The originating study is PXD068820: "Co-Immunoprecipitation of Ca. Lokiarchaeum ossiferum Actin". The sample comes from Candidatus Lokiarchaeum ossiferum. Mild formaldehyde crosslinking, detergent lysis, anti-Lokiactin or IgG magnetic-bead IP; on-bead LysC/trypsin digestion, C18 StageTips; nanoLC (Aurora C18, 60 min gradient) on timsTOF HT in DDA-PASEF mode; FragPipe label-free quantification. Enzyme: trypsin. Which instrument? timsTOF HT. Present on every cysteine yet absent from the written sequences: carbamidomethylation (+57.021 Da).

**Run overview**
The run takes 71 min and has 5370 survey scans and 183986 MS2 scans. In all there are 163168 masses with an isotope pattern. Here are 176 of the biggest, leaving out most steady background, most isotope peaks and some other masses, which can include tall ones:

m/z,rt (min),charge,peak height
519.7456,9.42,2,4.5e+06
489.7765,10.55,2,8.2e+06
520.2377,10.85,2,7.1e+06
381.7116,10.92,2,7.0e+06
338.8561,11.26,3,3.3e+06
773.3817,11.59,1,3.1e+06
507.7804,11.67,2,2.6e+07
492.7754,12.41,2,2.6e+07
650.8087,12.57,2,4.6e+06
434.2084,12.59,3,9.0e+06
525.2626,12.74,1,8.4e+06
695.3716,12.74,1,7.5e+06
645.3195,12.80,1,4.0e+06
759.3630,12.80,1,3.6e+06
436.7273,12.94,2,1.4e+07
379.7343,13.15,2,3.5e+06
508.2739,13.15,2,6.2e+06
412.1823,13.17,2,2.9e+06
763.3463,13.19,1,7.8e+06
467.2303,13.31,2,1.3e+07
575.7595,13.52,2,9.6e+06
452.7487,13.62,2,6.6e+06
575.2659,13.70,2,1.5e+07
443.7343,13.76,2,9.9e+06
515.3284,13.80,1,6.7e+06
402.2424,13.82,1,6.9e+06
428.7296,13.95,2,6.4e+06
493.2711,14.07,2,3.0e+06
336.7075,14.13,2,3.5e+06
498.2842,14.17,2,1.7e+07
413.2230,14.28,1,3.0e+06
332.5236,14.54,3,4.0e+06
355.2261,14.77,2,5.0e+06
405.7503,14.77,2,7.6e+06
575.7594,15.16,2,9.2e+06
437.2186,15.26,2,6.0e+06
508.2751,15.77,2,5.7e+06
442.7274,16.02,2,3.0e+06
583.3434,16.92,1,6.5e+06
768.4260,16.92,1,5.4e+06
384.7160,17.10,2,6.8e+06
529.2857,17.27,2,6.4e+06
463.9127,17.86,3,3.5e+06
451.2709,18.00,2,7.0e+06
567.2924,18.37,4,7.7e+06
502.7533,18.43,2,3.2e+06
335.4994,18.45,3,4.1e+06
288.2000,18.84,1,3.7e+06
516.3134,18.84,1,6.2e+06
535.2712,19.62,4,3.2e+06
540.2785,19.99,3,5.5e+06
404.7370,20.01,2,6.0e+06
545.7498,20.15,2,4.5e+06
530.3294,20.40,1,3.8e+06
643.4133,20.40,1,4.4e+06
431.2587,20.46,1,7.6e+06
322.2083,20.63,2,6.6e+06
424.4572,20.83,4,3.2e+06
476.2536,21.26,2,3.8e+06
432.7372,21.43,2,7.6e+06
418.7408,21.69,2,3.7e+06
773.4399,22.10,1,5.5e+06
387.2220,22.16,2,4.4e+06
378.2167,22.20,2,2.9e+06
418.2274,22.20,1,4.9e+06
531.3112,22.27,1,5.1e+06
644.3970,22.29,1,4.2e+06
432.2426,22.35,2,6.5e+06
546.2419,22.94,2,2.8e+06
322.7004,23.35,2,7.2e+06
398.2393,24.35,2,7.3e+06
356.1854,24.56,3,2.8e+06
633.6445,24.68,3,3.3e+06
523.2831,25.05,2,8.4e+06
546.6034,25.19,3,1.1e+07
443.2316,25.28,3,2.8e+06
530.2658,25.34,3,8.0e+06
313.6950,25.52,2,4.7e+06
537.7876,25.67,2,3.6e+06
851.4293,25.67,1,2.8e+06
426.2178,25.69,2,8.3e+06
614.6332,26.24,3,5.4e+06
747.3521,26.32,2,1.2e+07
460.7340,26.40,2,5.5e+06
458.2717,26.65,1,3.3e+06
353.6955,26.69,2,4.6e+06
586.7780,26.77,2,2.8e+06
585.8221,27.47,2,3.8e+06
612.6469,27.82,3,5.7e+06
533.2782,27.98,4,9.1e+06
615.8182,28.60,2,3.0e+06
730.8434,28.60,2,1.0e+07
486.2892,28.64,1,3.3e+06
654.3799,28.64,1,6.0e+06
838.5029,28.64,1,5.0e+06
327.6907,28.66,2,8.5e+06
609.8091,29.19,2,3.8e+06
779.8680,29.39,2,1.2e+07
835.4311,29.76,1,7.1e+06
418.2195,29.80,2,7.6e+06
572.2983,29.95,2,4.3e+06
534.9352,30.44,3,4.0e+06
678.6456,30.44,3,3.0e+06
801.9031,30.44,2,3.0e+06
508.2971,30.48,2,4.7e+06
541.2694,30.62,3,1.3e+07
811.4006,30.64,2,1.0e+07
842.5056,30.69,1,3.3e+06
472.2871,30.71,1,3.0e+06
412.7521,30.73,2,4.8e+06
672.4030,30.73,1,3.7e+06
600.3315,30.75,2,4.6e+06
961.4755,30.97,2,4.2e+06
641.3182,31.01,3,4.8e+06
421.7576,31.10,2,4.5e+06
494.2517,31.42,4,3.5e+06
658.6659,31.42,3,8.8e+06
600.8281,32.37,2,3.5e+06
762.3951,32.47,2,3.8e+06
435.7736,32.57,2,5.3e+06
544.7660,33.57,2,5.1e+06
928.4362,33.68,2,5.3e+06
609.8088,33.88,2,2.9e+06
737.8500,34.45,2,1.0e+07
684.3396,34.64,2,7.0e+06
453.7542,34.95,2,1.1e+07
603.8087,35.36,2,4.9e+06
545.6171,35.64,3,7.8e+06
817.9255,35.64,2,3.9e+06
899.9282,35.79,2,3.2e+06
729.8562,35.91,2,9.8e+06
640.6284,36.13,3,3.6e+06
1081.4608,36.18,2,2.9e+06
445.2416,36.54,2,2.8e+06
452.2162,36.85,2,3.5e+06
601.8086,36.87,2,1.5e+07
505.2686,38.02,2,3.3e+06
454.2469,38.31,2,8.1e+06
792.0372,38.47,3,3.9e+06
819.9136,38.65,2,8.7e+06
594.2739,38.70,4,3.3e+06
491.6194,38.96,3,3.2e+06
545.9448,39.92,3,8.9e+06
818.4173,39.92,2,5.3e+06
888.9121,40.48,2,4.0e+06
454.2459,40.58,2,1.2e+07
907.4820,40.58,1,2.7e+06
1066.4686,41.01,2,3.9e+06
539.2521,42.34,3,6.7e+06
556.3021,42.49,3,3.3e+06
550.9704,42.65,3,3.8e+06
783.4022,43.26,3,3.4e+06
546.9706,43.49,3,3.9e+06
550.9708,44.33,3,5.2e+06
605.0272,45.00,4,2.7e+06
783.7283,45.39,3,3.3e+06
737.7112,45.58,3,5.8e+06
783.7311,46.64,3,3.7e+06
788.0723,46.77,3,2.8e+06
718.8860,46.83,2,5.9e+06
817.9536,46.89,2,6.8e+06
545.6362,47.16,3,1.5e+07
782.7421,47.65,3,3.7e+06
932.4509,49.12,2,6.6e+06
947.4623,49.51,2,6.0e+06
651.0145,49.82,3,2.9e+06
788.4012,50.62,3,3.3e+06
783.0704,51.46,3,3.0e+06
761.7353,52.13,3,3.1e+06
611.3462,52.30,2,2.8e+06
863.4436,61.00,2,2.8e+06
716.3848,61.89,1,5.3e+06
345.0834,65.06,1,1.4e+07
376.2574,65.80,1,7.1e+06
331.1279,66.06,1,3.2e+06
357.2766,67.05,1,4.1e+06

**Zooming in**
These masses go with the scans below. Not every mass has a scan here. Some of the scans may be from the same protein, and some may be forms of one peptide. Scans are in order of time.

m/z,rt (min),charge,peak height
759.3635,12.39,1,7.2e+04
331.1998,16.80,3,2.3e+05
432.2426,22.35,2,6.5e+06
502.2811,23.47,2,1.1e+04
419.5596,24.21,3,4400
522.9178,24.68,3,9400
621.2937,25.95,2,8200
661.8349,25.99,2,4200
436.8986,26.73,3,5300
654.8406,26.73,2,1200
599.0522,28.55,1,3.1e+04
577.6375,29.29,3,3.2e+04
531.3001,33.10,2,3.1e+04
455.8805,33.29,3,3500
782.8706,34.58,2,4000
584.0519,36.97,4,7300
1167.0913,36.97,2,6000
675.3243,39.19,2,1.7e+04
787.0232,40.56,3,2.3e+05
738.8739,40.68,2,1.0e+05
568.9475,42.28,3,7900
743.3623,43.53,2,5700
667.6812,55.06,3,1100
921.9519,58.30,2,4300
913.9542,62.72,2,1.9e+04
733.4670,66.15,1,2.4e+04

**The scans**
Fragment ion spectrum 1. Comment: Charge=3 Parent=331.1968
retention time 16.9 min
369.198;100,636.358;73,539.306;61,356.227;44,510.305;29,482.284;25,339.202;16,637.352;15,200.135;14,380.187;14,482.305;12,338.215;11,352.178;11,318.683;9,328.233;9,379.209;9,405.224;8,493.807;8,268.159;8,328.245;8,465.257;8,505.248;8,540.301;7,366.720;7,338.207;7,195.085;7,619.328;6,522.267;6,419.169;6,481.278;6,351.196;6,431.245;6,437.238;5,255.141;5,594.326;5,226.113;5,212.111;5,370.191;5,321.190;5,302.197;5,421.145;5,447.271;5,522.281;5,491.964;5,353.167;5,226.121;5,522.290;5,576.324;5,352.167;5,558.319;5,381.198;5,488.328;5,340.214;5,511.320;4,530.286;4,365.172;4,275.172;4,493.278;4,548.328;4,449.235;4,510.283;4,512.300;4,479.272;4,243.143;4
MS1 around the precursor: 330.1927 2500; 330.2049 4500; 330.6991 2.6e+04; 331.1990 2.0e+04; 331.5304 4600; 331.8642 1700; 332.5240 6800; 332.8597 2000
Peak assignments:
  226.121 b2-NH3
  243.143 b2
  318.683 y6++
  328.233 a3
  338.215 b3-H2O
  339.202 b3-NH3
  352.178 y3-NH3
  356.227 b3
  369.198 y3
  465.257 y4-NH3
  482.284 y4
  482.305 a5
  493.278 b5-NH3
  510.305 b5
  522.281 y5-NH3
  539.306 y5
  619.328 y6-NH3
  636.358 y6
Best hit: KNIPGIGHR
Confidence: 99%
From: ATP citrate synthase (NEF87_000072, A0ABY6HJT3)

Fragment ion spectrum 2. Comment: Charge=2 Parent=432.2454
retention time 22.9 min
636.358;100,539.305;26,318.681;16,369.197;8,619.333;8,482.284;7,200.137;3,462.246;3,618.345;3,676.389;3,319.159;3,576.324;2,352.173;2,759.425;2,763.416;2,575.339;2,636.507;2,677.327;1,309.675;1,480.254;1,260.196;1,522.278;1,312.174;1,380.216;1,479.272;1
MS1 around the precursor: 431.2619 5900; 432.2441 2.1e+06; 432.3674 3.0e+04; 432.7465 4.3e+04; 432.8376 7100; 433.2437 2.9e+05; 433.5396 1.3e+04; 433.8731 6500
Against scan 1, the neutral mass is about 128.09 Da lighter. Recurring here: that scan's y3, y4, y5, y6 and y6++.
Peak assignments:
  200.137 a2
  312.174 y2
  318.681 y6++
  352.173 y3-NH3
  369.197 y3
  462.246 PGIGH internal
  482.284 y4
  522.278 y5-NH3
  539.305 y5
  619.333 y6-NH3
  636.358 y6
Best hit: NIPGIGHR
Confidence: 99%
From: ATP citrate synthase (NEF87_000072, A0ABY6HJT3)

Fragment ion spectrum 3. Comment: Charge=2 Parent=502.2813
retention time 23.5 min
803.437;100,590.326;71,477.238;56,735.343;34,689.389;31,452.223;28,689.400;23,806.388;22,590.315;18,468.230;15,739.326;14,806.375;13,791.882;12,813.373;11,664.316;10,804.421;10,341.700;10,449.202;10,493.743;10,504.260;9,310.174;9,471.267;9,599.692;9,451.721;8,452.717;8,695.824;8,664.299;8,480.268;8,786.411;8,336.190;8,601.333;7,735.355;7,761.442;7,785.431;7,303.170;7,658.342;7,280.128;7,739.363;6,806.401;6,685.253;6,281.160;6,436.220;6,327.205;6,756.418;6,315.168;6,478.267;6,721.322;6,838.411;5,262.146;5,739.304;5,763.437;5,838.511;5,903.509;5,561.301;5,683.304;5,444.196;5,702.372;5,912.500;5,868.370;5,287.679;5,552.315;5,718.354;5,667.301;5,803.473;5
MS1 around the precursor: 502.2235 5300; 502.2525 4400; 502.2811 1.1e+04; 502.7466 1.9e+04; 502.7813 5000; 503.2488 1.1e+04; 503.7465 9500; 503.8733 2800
Peak assignments:
  262.146 y2
  315.168 b3
  336.190 y6-H2O++
  477.238 y4
  590.326 y5
  689.389 y6
  785.431 y7-H2O
  786.411 y7-NH3
  803.437 y7
Best hit: TVNVISQSR
Confidence: 99%
From: Roadblock/LAMTOR2 domain-containing protein (NEF87_002695, A0ABY6HSC1)

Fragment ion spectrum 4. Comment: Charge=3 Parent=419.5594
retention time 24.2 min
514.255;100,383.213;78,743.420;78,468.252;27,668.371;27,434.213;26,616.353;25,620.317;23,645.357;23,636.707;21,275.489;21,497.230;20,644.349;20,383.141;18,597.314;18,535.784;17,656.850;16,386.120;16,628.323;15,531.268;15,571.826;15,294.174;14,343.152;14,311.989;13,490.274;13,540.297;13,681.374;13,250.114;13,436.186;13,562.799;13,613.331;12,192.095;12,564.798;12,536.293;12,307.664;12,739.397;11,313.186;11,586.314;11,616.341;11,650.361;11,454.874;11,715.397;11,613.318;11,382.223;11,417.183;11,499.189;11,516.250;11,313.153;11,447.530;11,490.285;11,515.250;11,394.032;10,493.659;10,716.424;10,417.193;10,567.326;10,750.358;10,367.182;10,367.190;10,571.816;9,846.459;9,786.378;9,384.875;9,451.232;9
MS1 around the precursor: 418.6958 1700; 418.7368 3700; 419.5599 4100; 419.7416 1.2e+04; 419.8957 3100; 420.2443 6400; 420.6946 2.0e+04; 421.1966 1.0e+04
Peak assignments:
  250.114 a2
  383.213 y3
  417.193 b3-NH3
  434.213 b3
  490.285 y8++
  497.230 y4-NH3
  514.255 y4
  531.268 b4
  571.816 y9++
  613.318 y5
  616.353 a5
  644.349 b5
  743.420 b6
Best hit: NYRPLVMAHR
Confidence: 99%
From: GP-PDE domain-containing protein (NEF87_001731, A0ABY6HPJ8)

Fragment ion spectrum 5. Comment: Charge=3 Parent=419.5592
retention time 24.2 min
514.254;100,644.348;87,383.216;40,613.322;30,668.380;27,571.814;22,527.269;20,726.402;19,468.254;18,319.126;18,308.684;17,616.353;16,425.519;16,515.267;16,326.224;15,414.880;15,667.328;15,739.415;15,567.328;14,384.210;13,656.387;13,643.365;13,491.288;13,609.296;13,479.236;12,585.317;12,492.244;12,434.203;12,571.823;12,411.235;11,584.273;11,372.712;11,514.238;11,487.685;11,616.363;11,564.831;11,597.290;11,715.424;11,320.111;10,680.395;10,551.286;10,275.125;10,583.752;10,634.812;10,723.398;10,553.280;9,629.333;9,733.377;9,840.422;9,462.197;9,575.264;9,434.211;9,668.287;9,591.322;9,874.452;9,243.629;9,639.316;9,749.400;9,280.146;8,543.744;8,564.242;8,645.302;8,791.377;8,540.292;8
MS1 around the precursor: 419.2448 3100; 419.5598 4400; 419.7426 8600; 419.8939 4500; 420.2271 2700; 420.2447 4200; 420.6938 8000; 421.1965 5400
The same precursor as scan 4 and at about the same time. The peaks in common include scan 4's b3, b5, y3, y4, y5 and y9++.
Peak assignments:
  383.216 y3
  434.211 b3
  514.238 b4-NH3
  514.254 y4
  571.814 y9++
  613.322 y5
  616.353 a5
  644.348 b5
  726.402 y6
  874.452 b7
Best hit: NYRPLVMAHR
Confidence: 99%
From: GP-PDE domain-containing protein (NEF87_001731, A0ABY6HPJ8)

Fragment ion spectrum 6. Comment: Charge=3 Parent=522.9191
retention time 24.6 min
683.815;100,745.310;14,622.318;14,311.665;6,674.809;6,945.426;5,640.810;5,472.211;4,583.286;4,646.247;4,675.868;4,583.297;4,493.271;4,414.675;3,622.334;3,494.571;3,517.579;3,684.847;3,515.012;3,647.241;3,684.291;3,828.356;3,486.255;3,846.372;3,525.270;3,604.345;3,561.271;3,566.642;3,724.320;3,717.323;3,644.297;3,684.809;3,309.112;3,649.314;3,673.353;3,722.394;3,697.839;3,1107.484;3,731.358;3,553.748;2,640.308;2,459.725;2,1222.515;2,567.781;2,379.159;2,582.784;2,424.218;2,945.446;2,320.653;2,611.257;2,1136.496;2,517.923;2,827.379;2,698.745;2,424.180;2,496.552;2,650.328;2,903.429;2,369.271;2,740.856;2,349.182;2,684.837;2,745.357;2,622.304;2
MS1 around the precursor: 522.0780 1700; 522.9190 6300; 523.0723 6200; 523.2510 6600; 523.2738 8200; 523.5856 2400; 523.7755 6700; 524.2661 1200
Peak assignments:
  311.665 y5++
  379.159 TYN internal
  414.675 b8-H2O++
  424.218 y3
  525.270 y4
  582.784 y10++
  622.318 y5
  640.308 y11++
  674.809 y12-H2O++
  683.815 y12++
  731.358 y13-H2O++
  828.356 b8-H2O
  846.372 b8
  945.426 b9
Best hit: SISDDRGDVPTYNK
Confidence: 99%
From: ATP citrate synthase (NEF87_000072, A0ABY6HJT3)

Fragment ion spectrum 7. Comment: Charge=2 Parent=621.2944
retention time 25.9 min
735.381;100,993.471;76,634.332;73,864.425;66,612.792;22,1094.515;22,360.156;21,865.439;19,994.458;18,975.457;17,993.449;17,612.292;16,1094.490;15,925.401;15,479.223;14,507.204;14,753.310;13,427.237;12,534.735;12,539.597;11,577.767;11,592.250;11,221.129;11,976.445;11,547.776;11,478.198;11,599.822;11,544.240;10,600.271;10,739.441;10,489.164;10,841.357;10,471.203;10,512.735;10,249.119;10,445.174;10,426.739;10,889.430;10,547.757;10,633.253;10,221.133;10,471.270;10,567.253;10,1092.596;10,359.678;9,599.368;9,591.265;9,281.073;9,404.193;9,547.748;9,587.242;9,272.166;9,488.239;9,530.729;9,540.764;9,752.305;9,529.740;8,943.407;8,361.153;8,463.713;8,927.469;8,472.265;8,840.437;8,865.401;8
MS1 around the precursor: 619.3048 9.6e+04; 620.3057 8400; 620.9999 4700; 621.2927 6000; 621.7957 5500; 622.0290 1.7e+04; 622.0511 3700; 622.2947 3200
Peak assignments:
  221.129 a2
  249.119 b2
  272.166 y2
  359.678 y6-NH3++
  360.156 b3-H2O
  471.270 y4
  488.239 y8-H2O++
  507.204 b4
  547.757 y9++
  612.292 precursor-H2O++
  612.792 precursor-NH3++
  634.332 y5
  735.381 y6
  753.310 b6-H2O
  864.425 y7
  975.457 y8-H2O
  976.445 y8-NH3
  993.471 y8
  1094.515 y9
Best hit: FTEETYQAPR
Confidence: 99%
From: U32 family peptidase (NEF87_001713, A0ABY6HPI1)

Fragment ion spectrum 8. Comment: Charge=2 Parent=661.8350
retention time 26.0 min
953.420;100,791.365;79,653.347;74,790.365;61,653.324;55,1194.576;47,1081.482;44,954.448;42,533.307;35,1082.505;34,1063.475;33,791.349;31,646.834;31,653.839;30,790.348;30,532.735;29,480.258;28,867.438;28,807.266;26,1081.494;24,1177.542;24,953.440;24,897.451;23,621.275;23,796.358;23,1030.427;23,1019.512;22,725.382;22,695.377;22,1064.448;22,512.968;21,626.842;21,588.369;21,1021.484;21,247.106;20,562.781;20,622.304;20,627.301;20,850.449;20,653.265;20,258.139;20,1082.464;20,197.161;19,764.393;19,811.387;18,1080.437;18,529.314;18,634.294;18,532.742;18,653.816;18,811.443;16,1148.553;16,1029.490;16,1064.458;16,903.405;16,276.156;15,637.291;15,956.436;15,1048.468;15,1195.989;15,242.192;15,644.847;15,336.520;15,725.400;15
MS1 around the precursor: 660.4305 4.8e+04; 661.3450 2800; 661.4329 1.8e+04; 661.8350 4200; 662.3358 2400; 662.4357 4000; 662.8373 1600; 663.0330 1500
Peak assignments:
  276.156 y2
  532.735 y8-NH3++
  533.307 b4
  627.301 y5
  653.324 precursor-NH3++
  790.365 y6
  867.438 b7-NH3
  953.420 y7
  1029.490 b8-H2O
  1063.475 y8-H2O
  1064.458 y8-NH3
  1081.482 y8
  1177.542 y9-NH3
  1194.576 y9
Best hit: KLQYYTSYEK
Confidence: 99%
From: MEMO1 family protein (NEF87_004151, A0ABY6HZ60)

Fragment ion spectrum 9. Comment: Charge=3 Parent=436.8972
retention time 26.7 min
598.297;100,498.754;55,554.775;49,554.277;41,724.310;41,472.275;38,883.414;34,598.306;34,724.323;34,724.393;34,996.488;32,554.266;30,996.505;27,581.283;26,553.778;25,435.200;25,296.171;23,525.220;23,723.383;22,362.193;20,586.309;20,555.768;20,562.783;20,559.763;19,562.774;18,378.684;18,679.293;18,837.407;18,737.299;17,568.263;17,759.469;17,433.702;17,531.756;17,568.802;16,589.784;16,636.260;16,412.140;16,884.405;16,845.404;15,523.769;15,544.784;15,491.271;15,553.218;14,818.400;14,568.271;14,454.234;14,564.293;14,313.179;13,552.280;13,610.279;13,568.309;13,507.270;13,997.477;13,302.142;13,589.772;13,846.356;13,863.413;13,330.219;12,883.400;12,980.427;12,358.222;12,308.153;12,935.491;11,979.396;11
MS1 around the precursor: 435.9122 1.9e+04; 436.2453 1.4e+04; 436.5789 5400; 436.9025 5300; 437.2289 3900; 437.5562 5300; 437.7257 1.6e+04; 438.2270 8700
Peak assignments:
  362.193 y6++
  412.140 CHN internal
  433.702 y7-NH3++
  472.275 y4
  498.754 y8++
  553.778 y9-H2O++
  554.266 y9-NH3++
  562.783 y9++
  568.309 y5-H2O
  586.309 b5
  589.784 y10-NH3++
  598.297 y10++
  723.383 y6
  837.407 b7
  883.414 y7
  996.488 y8
Best hit: IAQLCHNPIDK
Confidence: 99%
From: U32 family peptidase (NEF87_001713, A0ABY6HPI1)

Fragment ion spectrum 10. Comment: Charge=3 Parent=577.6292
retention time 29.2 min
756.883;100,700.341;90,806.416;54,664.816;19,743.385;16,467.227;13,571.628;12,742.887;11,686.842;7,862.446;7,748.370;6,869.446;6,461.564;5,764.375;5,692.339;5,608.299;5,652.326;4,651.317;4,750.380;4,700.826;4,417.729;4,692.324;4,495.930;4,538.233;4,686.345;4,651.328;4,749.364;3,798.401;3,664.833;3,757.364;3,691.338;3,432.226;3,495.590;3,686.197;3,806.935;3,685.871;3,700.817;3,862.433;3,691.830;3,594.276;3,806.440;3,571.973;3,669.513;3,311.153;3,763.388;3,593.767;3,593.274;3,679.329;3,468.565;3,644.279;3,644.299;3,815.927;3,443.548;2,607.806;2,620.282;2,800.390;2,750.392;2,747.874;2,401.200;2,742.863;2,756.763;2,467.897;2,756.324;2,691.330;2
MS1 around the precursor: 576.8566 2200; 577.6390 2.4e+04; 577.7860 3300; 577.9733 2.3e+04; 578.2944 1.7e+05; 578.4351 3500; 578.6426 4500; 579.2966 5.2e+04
Peak assignments:
  401.200 b4
  571.628 precursor-H2O+++
  607.806 b13++
  664.816 b14++
  691.330 b15-H2O++
  691.830 b15-NH3++
  692.339 b7
  700.341 b15++
  747.874 b16-H2O++
  748.370 b16-NH3++
  750.380 y16-NH3++
  756.883 b16++
  763.388 b8
  800.390 y17-H2O++
  806.416 b17++
  862.446 b9
  869.446 y9
Best hit: LTADHGPAVSGAHNAIVT
Confidence: 98%
From: ATP citrate synthase (NEF87_000072, A0ABY6HJT3)

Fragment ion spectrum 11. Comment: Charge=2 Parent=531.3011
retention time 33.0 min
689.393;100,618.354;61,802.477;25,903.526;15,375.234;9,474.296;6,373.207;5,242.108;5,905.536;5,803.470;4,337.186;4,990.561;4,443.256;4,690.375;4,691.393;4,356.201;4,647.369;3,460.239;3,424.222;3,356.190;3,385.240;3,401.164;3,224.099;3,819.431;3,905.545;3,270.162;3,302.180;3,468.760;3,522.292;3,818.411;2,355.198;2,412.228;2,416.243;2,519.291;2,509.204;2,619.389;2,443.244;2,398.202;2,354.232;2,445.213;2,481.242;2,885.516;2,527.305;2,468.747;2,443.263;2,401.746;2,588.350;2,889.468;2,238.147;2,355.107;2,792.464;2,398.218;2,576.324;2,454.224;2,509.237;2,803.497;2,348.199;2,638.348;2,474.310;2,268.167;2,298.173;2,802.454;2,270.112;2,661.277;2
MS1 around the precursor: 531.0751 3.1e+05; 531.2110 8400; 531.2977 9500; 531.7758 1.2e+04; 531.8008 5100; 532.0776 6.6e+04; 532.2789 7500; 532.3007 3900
Peak assignments:
  355.198 b4-H2O
  373.207 b4
  375.234 y3
  401.746 y8++
  443.263 y9-H2O++
  474.310 y4
  522.292 precursor-H2O++
  618.354 y6
  689.393 y7
  802.477 y8
  885.516 y9-H2O
  903.526 y9
  990.561 y10
Best hit: ASTLASGVLSR
Confidence: 75%

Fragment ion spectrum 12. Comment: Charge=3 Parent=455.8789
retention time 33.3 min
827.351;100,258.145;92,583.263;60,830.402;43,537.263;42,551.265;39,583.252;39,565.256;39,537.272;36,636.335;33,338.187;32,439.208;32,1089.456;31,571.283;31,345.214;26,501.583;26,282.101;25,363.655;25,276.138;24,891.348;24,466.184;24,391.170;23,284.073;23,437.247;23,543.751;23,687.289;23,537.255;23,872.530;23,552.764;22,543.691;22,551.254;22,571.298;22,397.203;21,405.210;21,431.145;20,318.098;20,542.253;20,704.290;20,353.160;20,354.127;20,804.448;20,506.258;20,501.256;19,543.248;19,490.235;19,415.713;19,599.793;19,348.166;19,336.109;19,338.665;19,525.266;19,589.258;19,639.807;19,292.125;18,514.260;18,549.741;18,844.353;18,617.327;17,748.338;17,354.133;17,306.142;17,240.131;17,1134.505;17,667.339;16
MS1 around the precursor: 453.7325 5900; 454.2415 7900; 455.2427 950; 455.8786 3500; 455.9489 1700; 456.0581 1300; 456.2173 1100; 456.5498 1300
Peak assignments:
  240.131 b3-H2O
  258.145 b3
  415.713 y7++
  537.263 y4
  551.265 y10-CH4SO++
  583.263 y10++
  636.335 y5
  639.807 y11++
  830.402 y7
Best hit: SIGMM[Oxidation]GHVFDQK
Confidence: 70%
Lower-ranked matches: SIGM[Oxidation]MGHVFDQK (prob. 25%)
From: ATP citrate synthase (NEF87_000072, A0ABY6HJT3)

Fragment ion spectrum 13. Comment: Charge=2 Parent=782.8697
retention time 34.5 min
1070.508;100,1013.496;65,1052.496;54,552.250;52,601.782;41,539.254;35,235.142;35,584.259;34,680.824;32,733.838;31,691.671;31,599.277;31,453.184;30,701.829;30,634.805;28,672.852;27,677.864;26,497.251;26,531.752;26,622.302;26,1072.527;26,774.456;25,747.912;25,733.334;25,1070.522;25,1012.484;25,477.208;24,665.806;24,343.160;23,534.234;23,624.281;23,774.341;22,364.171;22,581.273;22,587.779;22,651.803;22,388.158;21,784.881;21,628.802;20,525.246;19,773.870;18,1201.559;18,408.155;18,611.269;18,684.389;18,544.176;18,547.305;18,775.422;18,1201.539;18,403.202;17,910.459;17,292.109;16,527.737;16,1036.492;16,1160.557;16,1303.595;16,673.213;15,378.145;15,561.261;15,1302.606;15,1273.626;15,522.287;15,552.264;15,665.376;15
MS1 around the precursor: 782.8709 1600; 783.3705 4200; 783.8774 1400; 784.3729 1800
Peak assignments: no assignments
Best hit: no peptide assigned

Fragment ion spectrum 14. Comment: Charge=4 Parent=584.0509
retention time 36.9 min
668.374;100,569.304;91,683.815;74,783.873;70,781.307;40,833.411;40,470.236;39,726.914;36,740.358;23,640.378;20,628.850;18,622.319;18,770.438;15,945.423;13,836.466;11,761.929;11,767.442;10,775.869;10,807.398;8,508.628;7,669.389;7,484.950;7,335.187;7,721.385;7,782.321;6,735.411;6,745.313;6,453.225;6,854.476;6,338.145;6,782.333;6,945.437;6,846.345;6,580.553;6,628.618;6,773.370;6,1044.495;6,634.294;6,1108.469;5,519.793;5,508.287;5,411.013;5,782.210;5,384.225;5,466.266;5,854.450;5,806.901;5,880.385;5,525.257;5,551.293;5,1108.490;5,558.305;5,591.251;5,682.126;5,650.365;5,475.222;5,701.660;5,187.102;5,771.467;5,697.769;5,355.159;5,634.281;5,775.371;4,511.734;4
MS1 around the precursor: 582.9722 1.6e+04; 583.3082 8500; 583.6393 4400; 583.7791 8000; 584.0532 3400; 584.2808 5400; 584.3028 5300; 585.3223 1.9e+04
Peak assignments:
  384.225 b7++
  470.236 b4
  551.293 b5-H2O
  569.304 b5
  622.319 y5
  640.378 a6
  650.365 b6-H2O
  668.374 b6
  683.815 y12++
  721.385 y6
  740.358 y13++
  767.442 b7
  783.873 y14++
  806.901 b15++
  807.398 b15++ M+1
  833.411 y15++
  836.466 b8-H2O
  854.476 b8
Best hit: RPTDVVVSISDDRGDVPTYNK
Confidence: 90%
From: ATP citrate synthase (NEF87_000072, A0ABY6HJT3)

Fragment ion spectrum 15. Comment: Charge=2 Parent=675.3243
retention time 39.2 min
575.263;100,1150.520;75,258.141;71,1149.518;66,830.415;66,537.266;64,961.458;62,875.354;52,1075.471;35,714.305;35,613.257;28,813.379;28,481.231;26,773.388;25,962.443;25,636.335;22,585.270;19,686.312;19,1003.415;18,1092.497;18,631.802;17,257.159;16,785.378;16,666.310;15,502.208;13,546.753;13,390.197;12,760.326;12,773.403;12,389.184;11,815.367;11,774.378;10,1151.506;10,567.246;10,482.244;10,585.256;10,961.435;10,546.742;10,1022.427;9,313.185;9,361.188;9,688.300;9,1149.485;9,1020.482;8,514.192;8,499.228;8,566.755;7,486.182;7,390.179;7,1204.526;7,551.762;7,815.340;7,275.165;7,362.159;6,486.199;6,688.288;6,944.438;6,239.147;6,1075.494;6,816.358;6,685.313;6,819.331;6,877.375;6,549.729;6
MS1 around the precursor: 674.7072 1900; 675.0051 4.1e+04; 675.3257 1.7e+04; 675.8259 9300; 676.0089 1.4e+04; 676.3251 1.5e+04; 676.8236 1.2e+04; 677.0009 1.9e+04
Peak assignments:
  257.159 y2-H2O
  258.141 b3
  361.188 a4
  389.184 b4
  390.197 y3
  481.231 y8++
  499.228 HVFD internal
  537.266 y4
  546.753 y9++
  566.755 y10-NH3++
  575.263 y10++
  631.802 y11++
  636.335 y5
  666.310 precursor-H2O++
  686.312 a7
  714.305 b7
  773.388 y6
  785.378 a8
  813.379 b8
  830.415 y7
  944.438 y8-NH3
  961.458 y8
  1075.471 b10
  1092.497 y9
  1149.518 y10
  1150.520 y10 M+1
Best hit: SIGMMGHVFDQK
Confidence: 99%
From: ATP citrate synthase (NEF87_000072, A0ABY6HJT3)

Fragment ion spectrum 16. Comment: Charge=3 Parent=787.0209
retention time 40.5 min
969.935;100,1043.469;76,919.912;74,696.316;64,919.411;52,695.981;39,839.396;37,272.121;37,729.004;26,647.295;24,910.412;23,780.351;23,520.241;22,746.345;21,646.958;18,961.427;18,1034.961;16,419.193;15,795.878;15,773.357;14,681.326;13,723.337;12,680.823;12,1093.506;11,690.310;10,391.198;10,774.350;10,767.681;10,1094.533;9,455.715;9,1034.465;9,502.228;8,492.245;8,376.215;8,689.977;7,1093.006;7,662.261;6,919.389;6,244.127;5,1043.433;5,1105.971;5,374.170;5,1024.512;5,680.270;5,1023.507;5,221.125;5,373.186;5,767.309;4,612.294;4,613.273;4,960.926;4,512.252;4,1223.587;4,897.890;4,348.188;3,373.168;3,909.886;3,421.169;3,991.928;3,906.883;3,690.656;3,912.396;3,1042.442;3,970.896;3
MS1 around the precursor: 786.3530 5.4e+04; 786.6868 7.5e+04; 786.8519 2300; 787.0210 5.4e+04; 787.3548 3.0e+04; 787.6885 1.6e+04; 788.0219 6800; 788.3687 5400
Peak assignments: no assignments
Best hit: unknown

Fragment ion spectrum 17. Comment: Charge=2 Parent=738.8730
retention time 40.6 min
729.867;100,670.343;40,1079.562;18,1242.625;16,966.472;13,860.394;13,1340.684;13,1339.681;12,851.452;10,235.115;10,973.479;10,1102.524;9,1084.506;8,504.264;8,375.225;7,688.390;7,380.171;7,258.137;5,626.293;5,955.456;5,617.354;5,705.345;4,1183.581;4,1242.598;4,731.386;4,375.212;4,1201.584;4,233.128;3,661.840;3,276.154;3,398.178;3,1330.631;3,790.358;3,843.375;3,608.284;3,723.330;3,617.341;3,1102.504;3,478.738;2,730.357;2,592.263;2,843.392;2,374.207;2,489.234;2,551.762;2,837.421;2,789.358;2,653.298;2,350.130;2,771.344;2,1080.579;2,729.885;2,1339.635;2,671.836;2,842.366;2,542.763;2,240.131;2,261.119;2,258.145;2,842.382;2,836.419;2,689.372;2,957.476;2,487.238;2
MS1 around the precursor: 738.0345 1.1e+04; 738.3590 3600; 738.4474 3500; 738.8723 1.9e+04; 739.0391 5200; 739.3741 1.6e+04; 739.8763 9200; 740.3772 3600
Peak assignments:
  235.115 b2
  258.145 y2-H2O
  276.154 y2
  374.207 PYL internal
  375.225 y3
  380.171 b3-H2O
  398.178 b3
  487.238 b8++
  489.234 PYLD internal
  504.264 y4
  542.763 b9-H2O++
  551.762 b9++
  608.284 b5-H2O
  617.354 y5
  626.293 b5
  661.840 y11-NH3++
  670.343 y11++
  688.390 y6
  723.330 PYLDYA internal
  729.867 precursor-H2O++
  730.357 precursor-NH3++
  771.344 b6-H2O
  789.358 b6
  842.382 b7-H2O
  851.452 y7
  860.394 b7
  955.456 b8-H2O
  966.472 y8
  973.479 b8
  1079.562 y9
  1084.506 b9-H2O
  1102.524 b9
  1183.581 b10-H2O
  1201.584 b10
  1242.625 y10
  1330.631 b11
  1339.681 y11
  1340.684 y11 M+1
Best hit: HPYLDYALEVEK
Confidence: 99%
From: ATP citrate synthase (NEF87_000072, A0ABY6HJT3)

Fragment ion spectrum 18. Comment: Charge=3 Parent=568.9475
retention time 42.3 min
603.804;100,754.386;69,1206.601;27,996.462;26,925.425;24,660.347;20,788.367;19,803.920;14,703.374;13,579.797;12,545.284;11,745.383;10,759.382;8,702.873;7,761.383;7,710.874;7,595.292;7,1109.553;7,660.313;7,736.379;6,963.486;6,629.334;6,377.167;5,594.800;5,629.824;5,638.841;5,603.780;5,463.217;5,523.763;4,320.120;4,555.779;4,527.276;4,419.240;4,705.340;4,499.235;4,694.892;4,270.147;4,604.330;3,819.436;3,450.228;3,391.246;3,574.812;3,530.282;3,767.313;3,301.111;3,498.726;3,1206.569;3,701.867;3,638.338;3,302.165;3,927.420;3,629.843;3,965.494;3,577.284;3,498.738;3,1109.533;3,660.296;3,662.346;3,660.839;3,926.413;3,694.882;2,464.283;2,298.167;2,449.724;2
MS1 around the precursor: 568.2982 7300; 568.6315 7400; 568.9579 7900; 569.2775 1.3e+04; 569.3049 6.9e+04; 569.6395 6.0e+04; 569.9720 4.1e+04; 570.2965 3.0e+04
Peak assignments:
  301.111 b3
  449.724 y7++
  579.797 y9++
  629.334 y10++
  660.347 b6
  702.873 y11++
  761.383 y6
  927.420 b8-NH3
Best hit: DGQFVLFHDDKLDR
Confidence: 90%
From: GP-PDE domain-containing protein (NEF87_001731, A0ABY6HPJ8)

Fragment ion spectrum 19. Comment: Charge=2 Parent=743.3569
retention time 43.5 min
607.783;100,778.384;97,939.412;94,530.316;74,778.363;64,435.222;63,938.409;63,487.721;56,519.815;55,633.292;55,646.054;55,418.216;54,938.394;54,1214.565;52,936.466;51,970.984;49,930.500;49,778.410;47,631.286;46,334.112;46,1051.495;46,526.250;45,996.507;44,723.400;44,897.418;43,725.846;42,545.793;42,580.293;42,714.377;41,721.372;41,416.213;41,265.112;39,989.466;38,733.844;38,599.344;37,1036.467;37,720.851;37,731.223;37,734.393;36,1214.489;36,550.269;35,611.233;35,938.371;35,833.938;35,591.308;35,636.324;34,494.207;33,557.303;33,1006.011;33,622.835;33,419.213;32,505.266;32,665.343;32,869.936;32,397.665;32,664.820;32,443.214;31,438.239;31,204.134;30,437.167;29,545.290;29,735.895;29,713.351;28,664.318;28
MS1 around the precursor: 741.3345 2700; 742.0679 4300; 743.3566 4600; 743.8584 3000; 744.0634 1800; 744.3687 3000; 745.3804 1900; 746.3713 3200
Peak assignments:
  435.222 b4
  526.250 y10++
  607.783 y11++
  664.318 y12++
  664.820 y12++ M+1
  778.384 y8
  938.409 y9
  1051.495 y10
  1214.565 y11
Best hit: SAIYLCGMGSDIAK
Confidence: 90%
From: Roadblock/LAMTOR2 domain-containing protein (NEF87_002695, A0ABY6HSC1)

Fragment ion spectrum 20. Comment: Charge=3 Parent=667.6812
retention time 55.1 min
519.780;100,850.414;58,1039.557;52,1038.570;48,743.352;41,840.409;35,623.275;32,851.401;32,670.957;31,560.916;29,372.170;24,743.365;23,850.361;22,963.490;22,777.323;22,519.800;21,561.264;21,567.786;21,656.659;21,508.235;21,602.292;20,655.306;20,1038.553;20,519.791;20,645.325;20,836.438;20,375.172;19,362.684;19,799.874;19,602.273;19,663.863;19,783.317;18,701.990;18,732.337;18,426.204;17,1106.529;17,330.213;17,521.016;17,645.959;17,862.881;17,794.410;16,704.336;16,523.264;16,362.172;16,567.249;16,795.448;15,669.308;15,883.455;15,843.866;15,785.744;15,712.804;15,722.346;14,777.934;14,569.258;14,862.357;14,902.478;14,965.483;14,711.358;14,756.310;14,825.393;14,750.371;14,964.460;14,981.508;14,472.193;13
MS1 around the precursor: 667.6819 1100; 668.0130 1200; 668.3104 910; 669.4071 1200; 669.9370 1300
Peak assignments: no assignments
Best hit: not identified

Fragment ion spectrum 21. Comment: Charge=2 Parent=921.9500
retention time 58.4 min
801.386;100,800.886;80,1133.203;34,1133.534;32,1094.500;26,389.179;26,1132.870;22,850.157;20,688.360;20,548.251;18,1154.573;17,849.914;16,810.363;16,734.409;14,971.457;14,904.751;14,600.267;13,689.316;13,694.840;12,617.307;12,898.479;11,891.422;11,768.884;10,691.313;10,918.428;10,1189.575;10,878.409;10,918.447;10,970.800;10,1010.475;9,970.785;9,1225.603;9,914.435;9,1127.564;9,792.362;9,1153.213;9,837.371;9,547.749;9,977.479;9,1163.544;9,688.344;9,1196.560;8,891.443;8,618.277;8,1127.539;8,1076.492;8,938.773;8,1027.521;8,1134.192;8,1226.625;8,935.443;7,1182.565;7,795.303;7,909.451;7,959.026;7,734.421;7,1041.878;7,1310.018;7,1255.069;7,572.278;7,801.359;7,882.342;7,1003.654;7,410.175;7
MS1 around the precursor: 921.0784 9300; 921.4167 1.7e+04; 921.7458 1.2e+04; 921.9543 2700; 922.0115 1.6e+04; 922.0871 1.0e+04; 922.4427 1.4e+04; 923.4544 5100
Peak assignments:
  600.267 b5-H2O
  618.277 b5
  689.316 b6
  694.840 y11++
  734.409 y6
  768.884 y13-CH4SO++
  792.362 y13-NH3++
  800.886 y13++
  801.386 y13++ M+1
  1154.573 y9
  1225.603 y10
Best hit: ELPDYAQEYVEM[Oxidation]VIK
Confidence: 90%
From: ATP citrate synthase (NEF87_000072, A0ABY6HJT3)

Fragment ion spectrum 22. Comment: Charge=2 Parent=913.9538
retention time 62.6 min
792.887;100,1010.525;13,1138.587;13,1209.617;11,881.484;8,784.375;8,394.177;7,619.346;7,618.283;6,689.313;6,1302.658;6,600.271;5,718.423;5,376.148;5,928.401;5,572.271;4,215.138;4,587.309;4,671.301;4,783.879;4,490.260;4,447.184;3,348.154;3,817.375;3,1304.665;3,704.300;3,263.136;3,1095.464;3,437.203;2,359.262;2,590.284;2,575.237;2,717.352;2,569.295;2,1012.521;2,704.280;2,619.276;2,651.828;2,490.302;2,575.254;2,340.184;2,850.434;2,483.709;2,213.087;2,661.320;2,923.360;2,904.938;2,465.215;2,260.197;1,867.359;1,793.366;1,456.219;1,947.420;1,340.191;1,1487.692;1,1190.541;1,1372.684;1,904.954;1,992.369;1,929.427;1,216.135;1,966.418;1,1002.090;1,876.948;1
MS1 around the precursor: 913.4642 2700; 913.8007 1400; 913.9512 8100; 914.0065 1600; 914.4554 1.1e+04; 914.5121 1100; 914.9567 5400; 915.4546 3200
Compared with scan 21, this peptide measures about 15.99 Da lighter. Shared peaks include that scan's b5 and b6. Moved by the same mass, divided by the ion's charge: scan 21's y6 to 718.423, y9 to 1138.587, y10 to 1209.617, y13++ to 792.887.
Peak assignments:
  213.087 PD internal
  215.138 a2
  260.197 y2
  340.184 b3
  359.262 y3
  437.203 b4-H2O
  490.302 y4
  590.284 a5
  600.271 b5-H2O
  618.283 b5
  619.346 y5
  661.320 a6
  671.301 b6-H2O
  689.313 b6
  718.423 y6
  783.879 y13-H2O++
  784.375 y13-NH3++
  792.887 y13++
  817.375 b7
  881.484 y7
  904.938 precursor-H2O++
  928.401 b8-H2O
  1010.525 y8
  1138.587 y9
  1190.541 b10-H2O
  1209.617 y10
  1372.684 y11
  1487.692 y12
Best hit: ELPDYAQEYVEMVIK
Confidence: 99%
From: ATP citrate synthase (NEF87_000072, A0ABY6HJT3)

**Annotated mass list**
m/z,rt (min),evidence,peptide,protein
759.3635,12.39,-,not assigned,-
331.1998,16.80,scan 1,KNIPGIGHR,ATP citrate synthase (A0ABY6HJT3)
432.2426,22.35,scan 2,NIPGIGHR,ATP citrate synthase (A0ABY6HJT3)
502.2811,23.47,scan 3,TVNVISQSR,Roadblock/LAMTOR2 domain-containing protein (A0ABY6HSC1)
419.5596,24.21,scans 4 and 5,NYRPLVMAHR,GP-PDE domain-containing protein (A0ABY6HPJ8)
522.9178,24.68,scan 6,SISDDRGDVPTYNK,ATP citrate synthase (A0ABY6HJT3)
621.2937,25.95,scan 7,FTEETYQAPR,U32 family peptidase (A0ABY6HPI1)
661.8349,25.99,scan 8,KLQYYTSYEK,MEMO1 family protein (A0ABY6HZ60)
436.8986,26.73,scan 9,IAQLCHNPIDK,U32 family peptidase (A0ABY6HPI1)
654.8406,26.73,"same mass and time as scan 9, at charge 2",IAQLCHNPIDK,U32 family peptidase (A0ABY6HPI1)
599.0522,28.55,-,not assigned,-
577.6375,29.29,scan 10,LTADHGPAVSGAHNAIVT,ATP citrate synthase (A0ABY6HJT3)
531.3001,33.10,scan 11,ASTLASGVLSR (uncertain),-
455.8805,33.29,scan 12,SIGMM[Oxidation]GHVFDQK (site uncertain),ATP citrate synthase (A0ABY6HJT3)
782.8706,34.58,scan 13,not assigned,-
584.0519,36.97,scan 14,RPTDVVVSISDDRGDVPTYNK,ATP citrate synthase (A0ABY6HJT3)
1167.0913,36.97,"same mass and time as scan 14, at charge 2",RPTDVVVSISDDRGDVPTYNK,ATP citrate synthase (A0ABY6HJT3)
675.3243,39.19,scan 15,SIGMMGHVFDQK,ATP citrate synthase (A0ABY6HJT3)
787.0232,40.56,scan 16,not assigned,-
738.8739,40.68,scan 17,HPYLDYALEVEK,ATP citrate synthase (A0ABY6HJT3)
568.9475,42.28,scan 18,DGQFVLFHDDKLDR,GP-PDE domain-containing protein (A0ABY6HPJ8)
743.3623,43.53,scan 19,SAIYLCGMGSDIAK,Roadblock/LAMTOR2 domain-containing protein (A0ABY6HSC1)
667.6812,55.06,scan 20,not assigned,-
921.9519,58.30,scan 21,ELPDYAQEYVEM[Oxidation]VIK,ATP citrate synthase (A0ABY6HJT3)
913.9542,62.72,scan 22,ELPDYAQEYVEMVIK,ATP citrate synthase (A0ABY6HJT3)
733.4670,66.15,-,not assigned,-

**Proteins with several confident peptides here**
- Scans 1, 2, 6, 10, 12, 14, 15, 17, 21 and 22: 8 peptides of ATP citrate synthase (NEF87_000072, A0ABY6HJT3). These scans cover residues 352-372, 397-429, 485-493, 518-529 and 582-593 of its 610 residues.
- Scans 3 and 19: 2 peptides of Roadblock/LAMTOR2 domain-containing protein (NEF87_002695, A0ABY6HSC1). These scans cover residues 146-159 and 323-331 of its 333 residues.
- Scans 4, 5 and 18: 2 peptides of GP-PDE domain-containing protein (NEF87_001731, A0ABY6HPJ8). These scans cover residues 12-21 and 55-68 of its 293 residues.
- Scans 7 and 9: 2 peptides of U32 family peptidase (NEF87_001713, A0ABY6HPI1). These scans cover residues 58-68 and 424-433 of its 446 residues.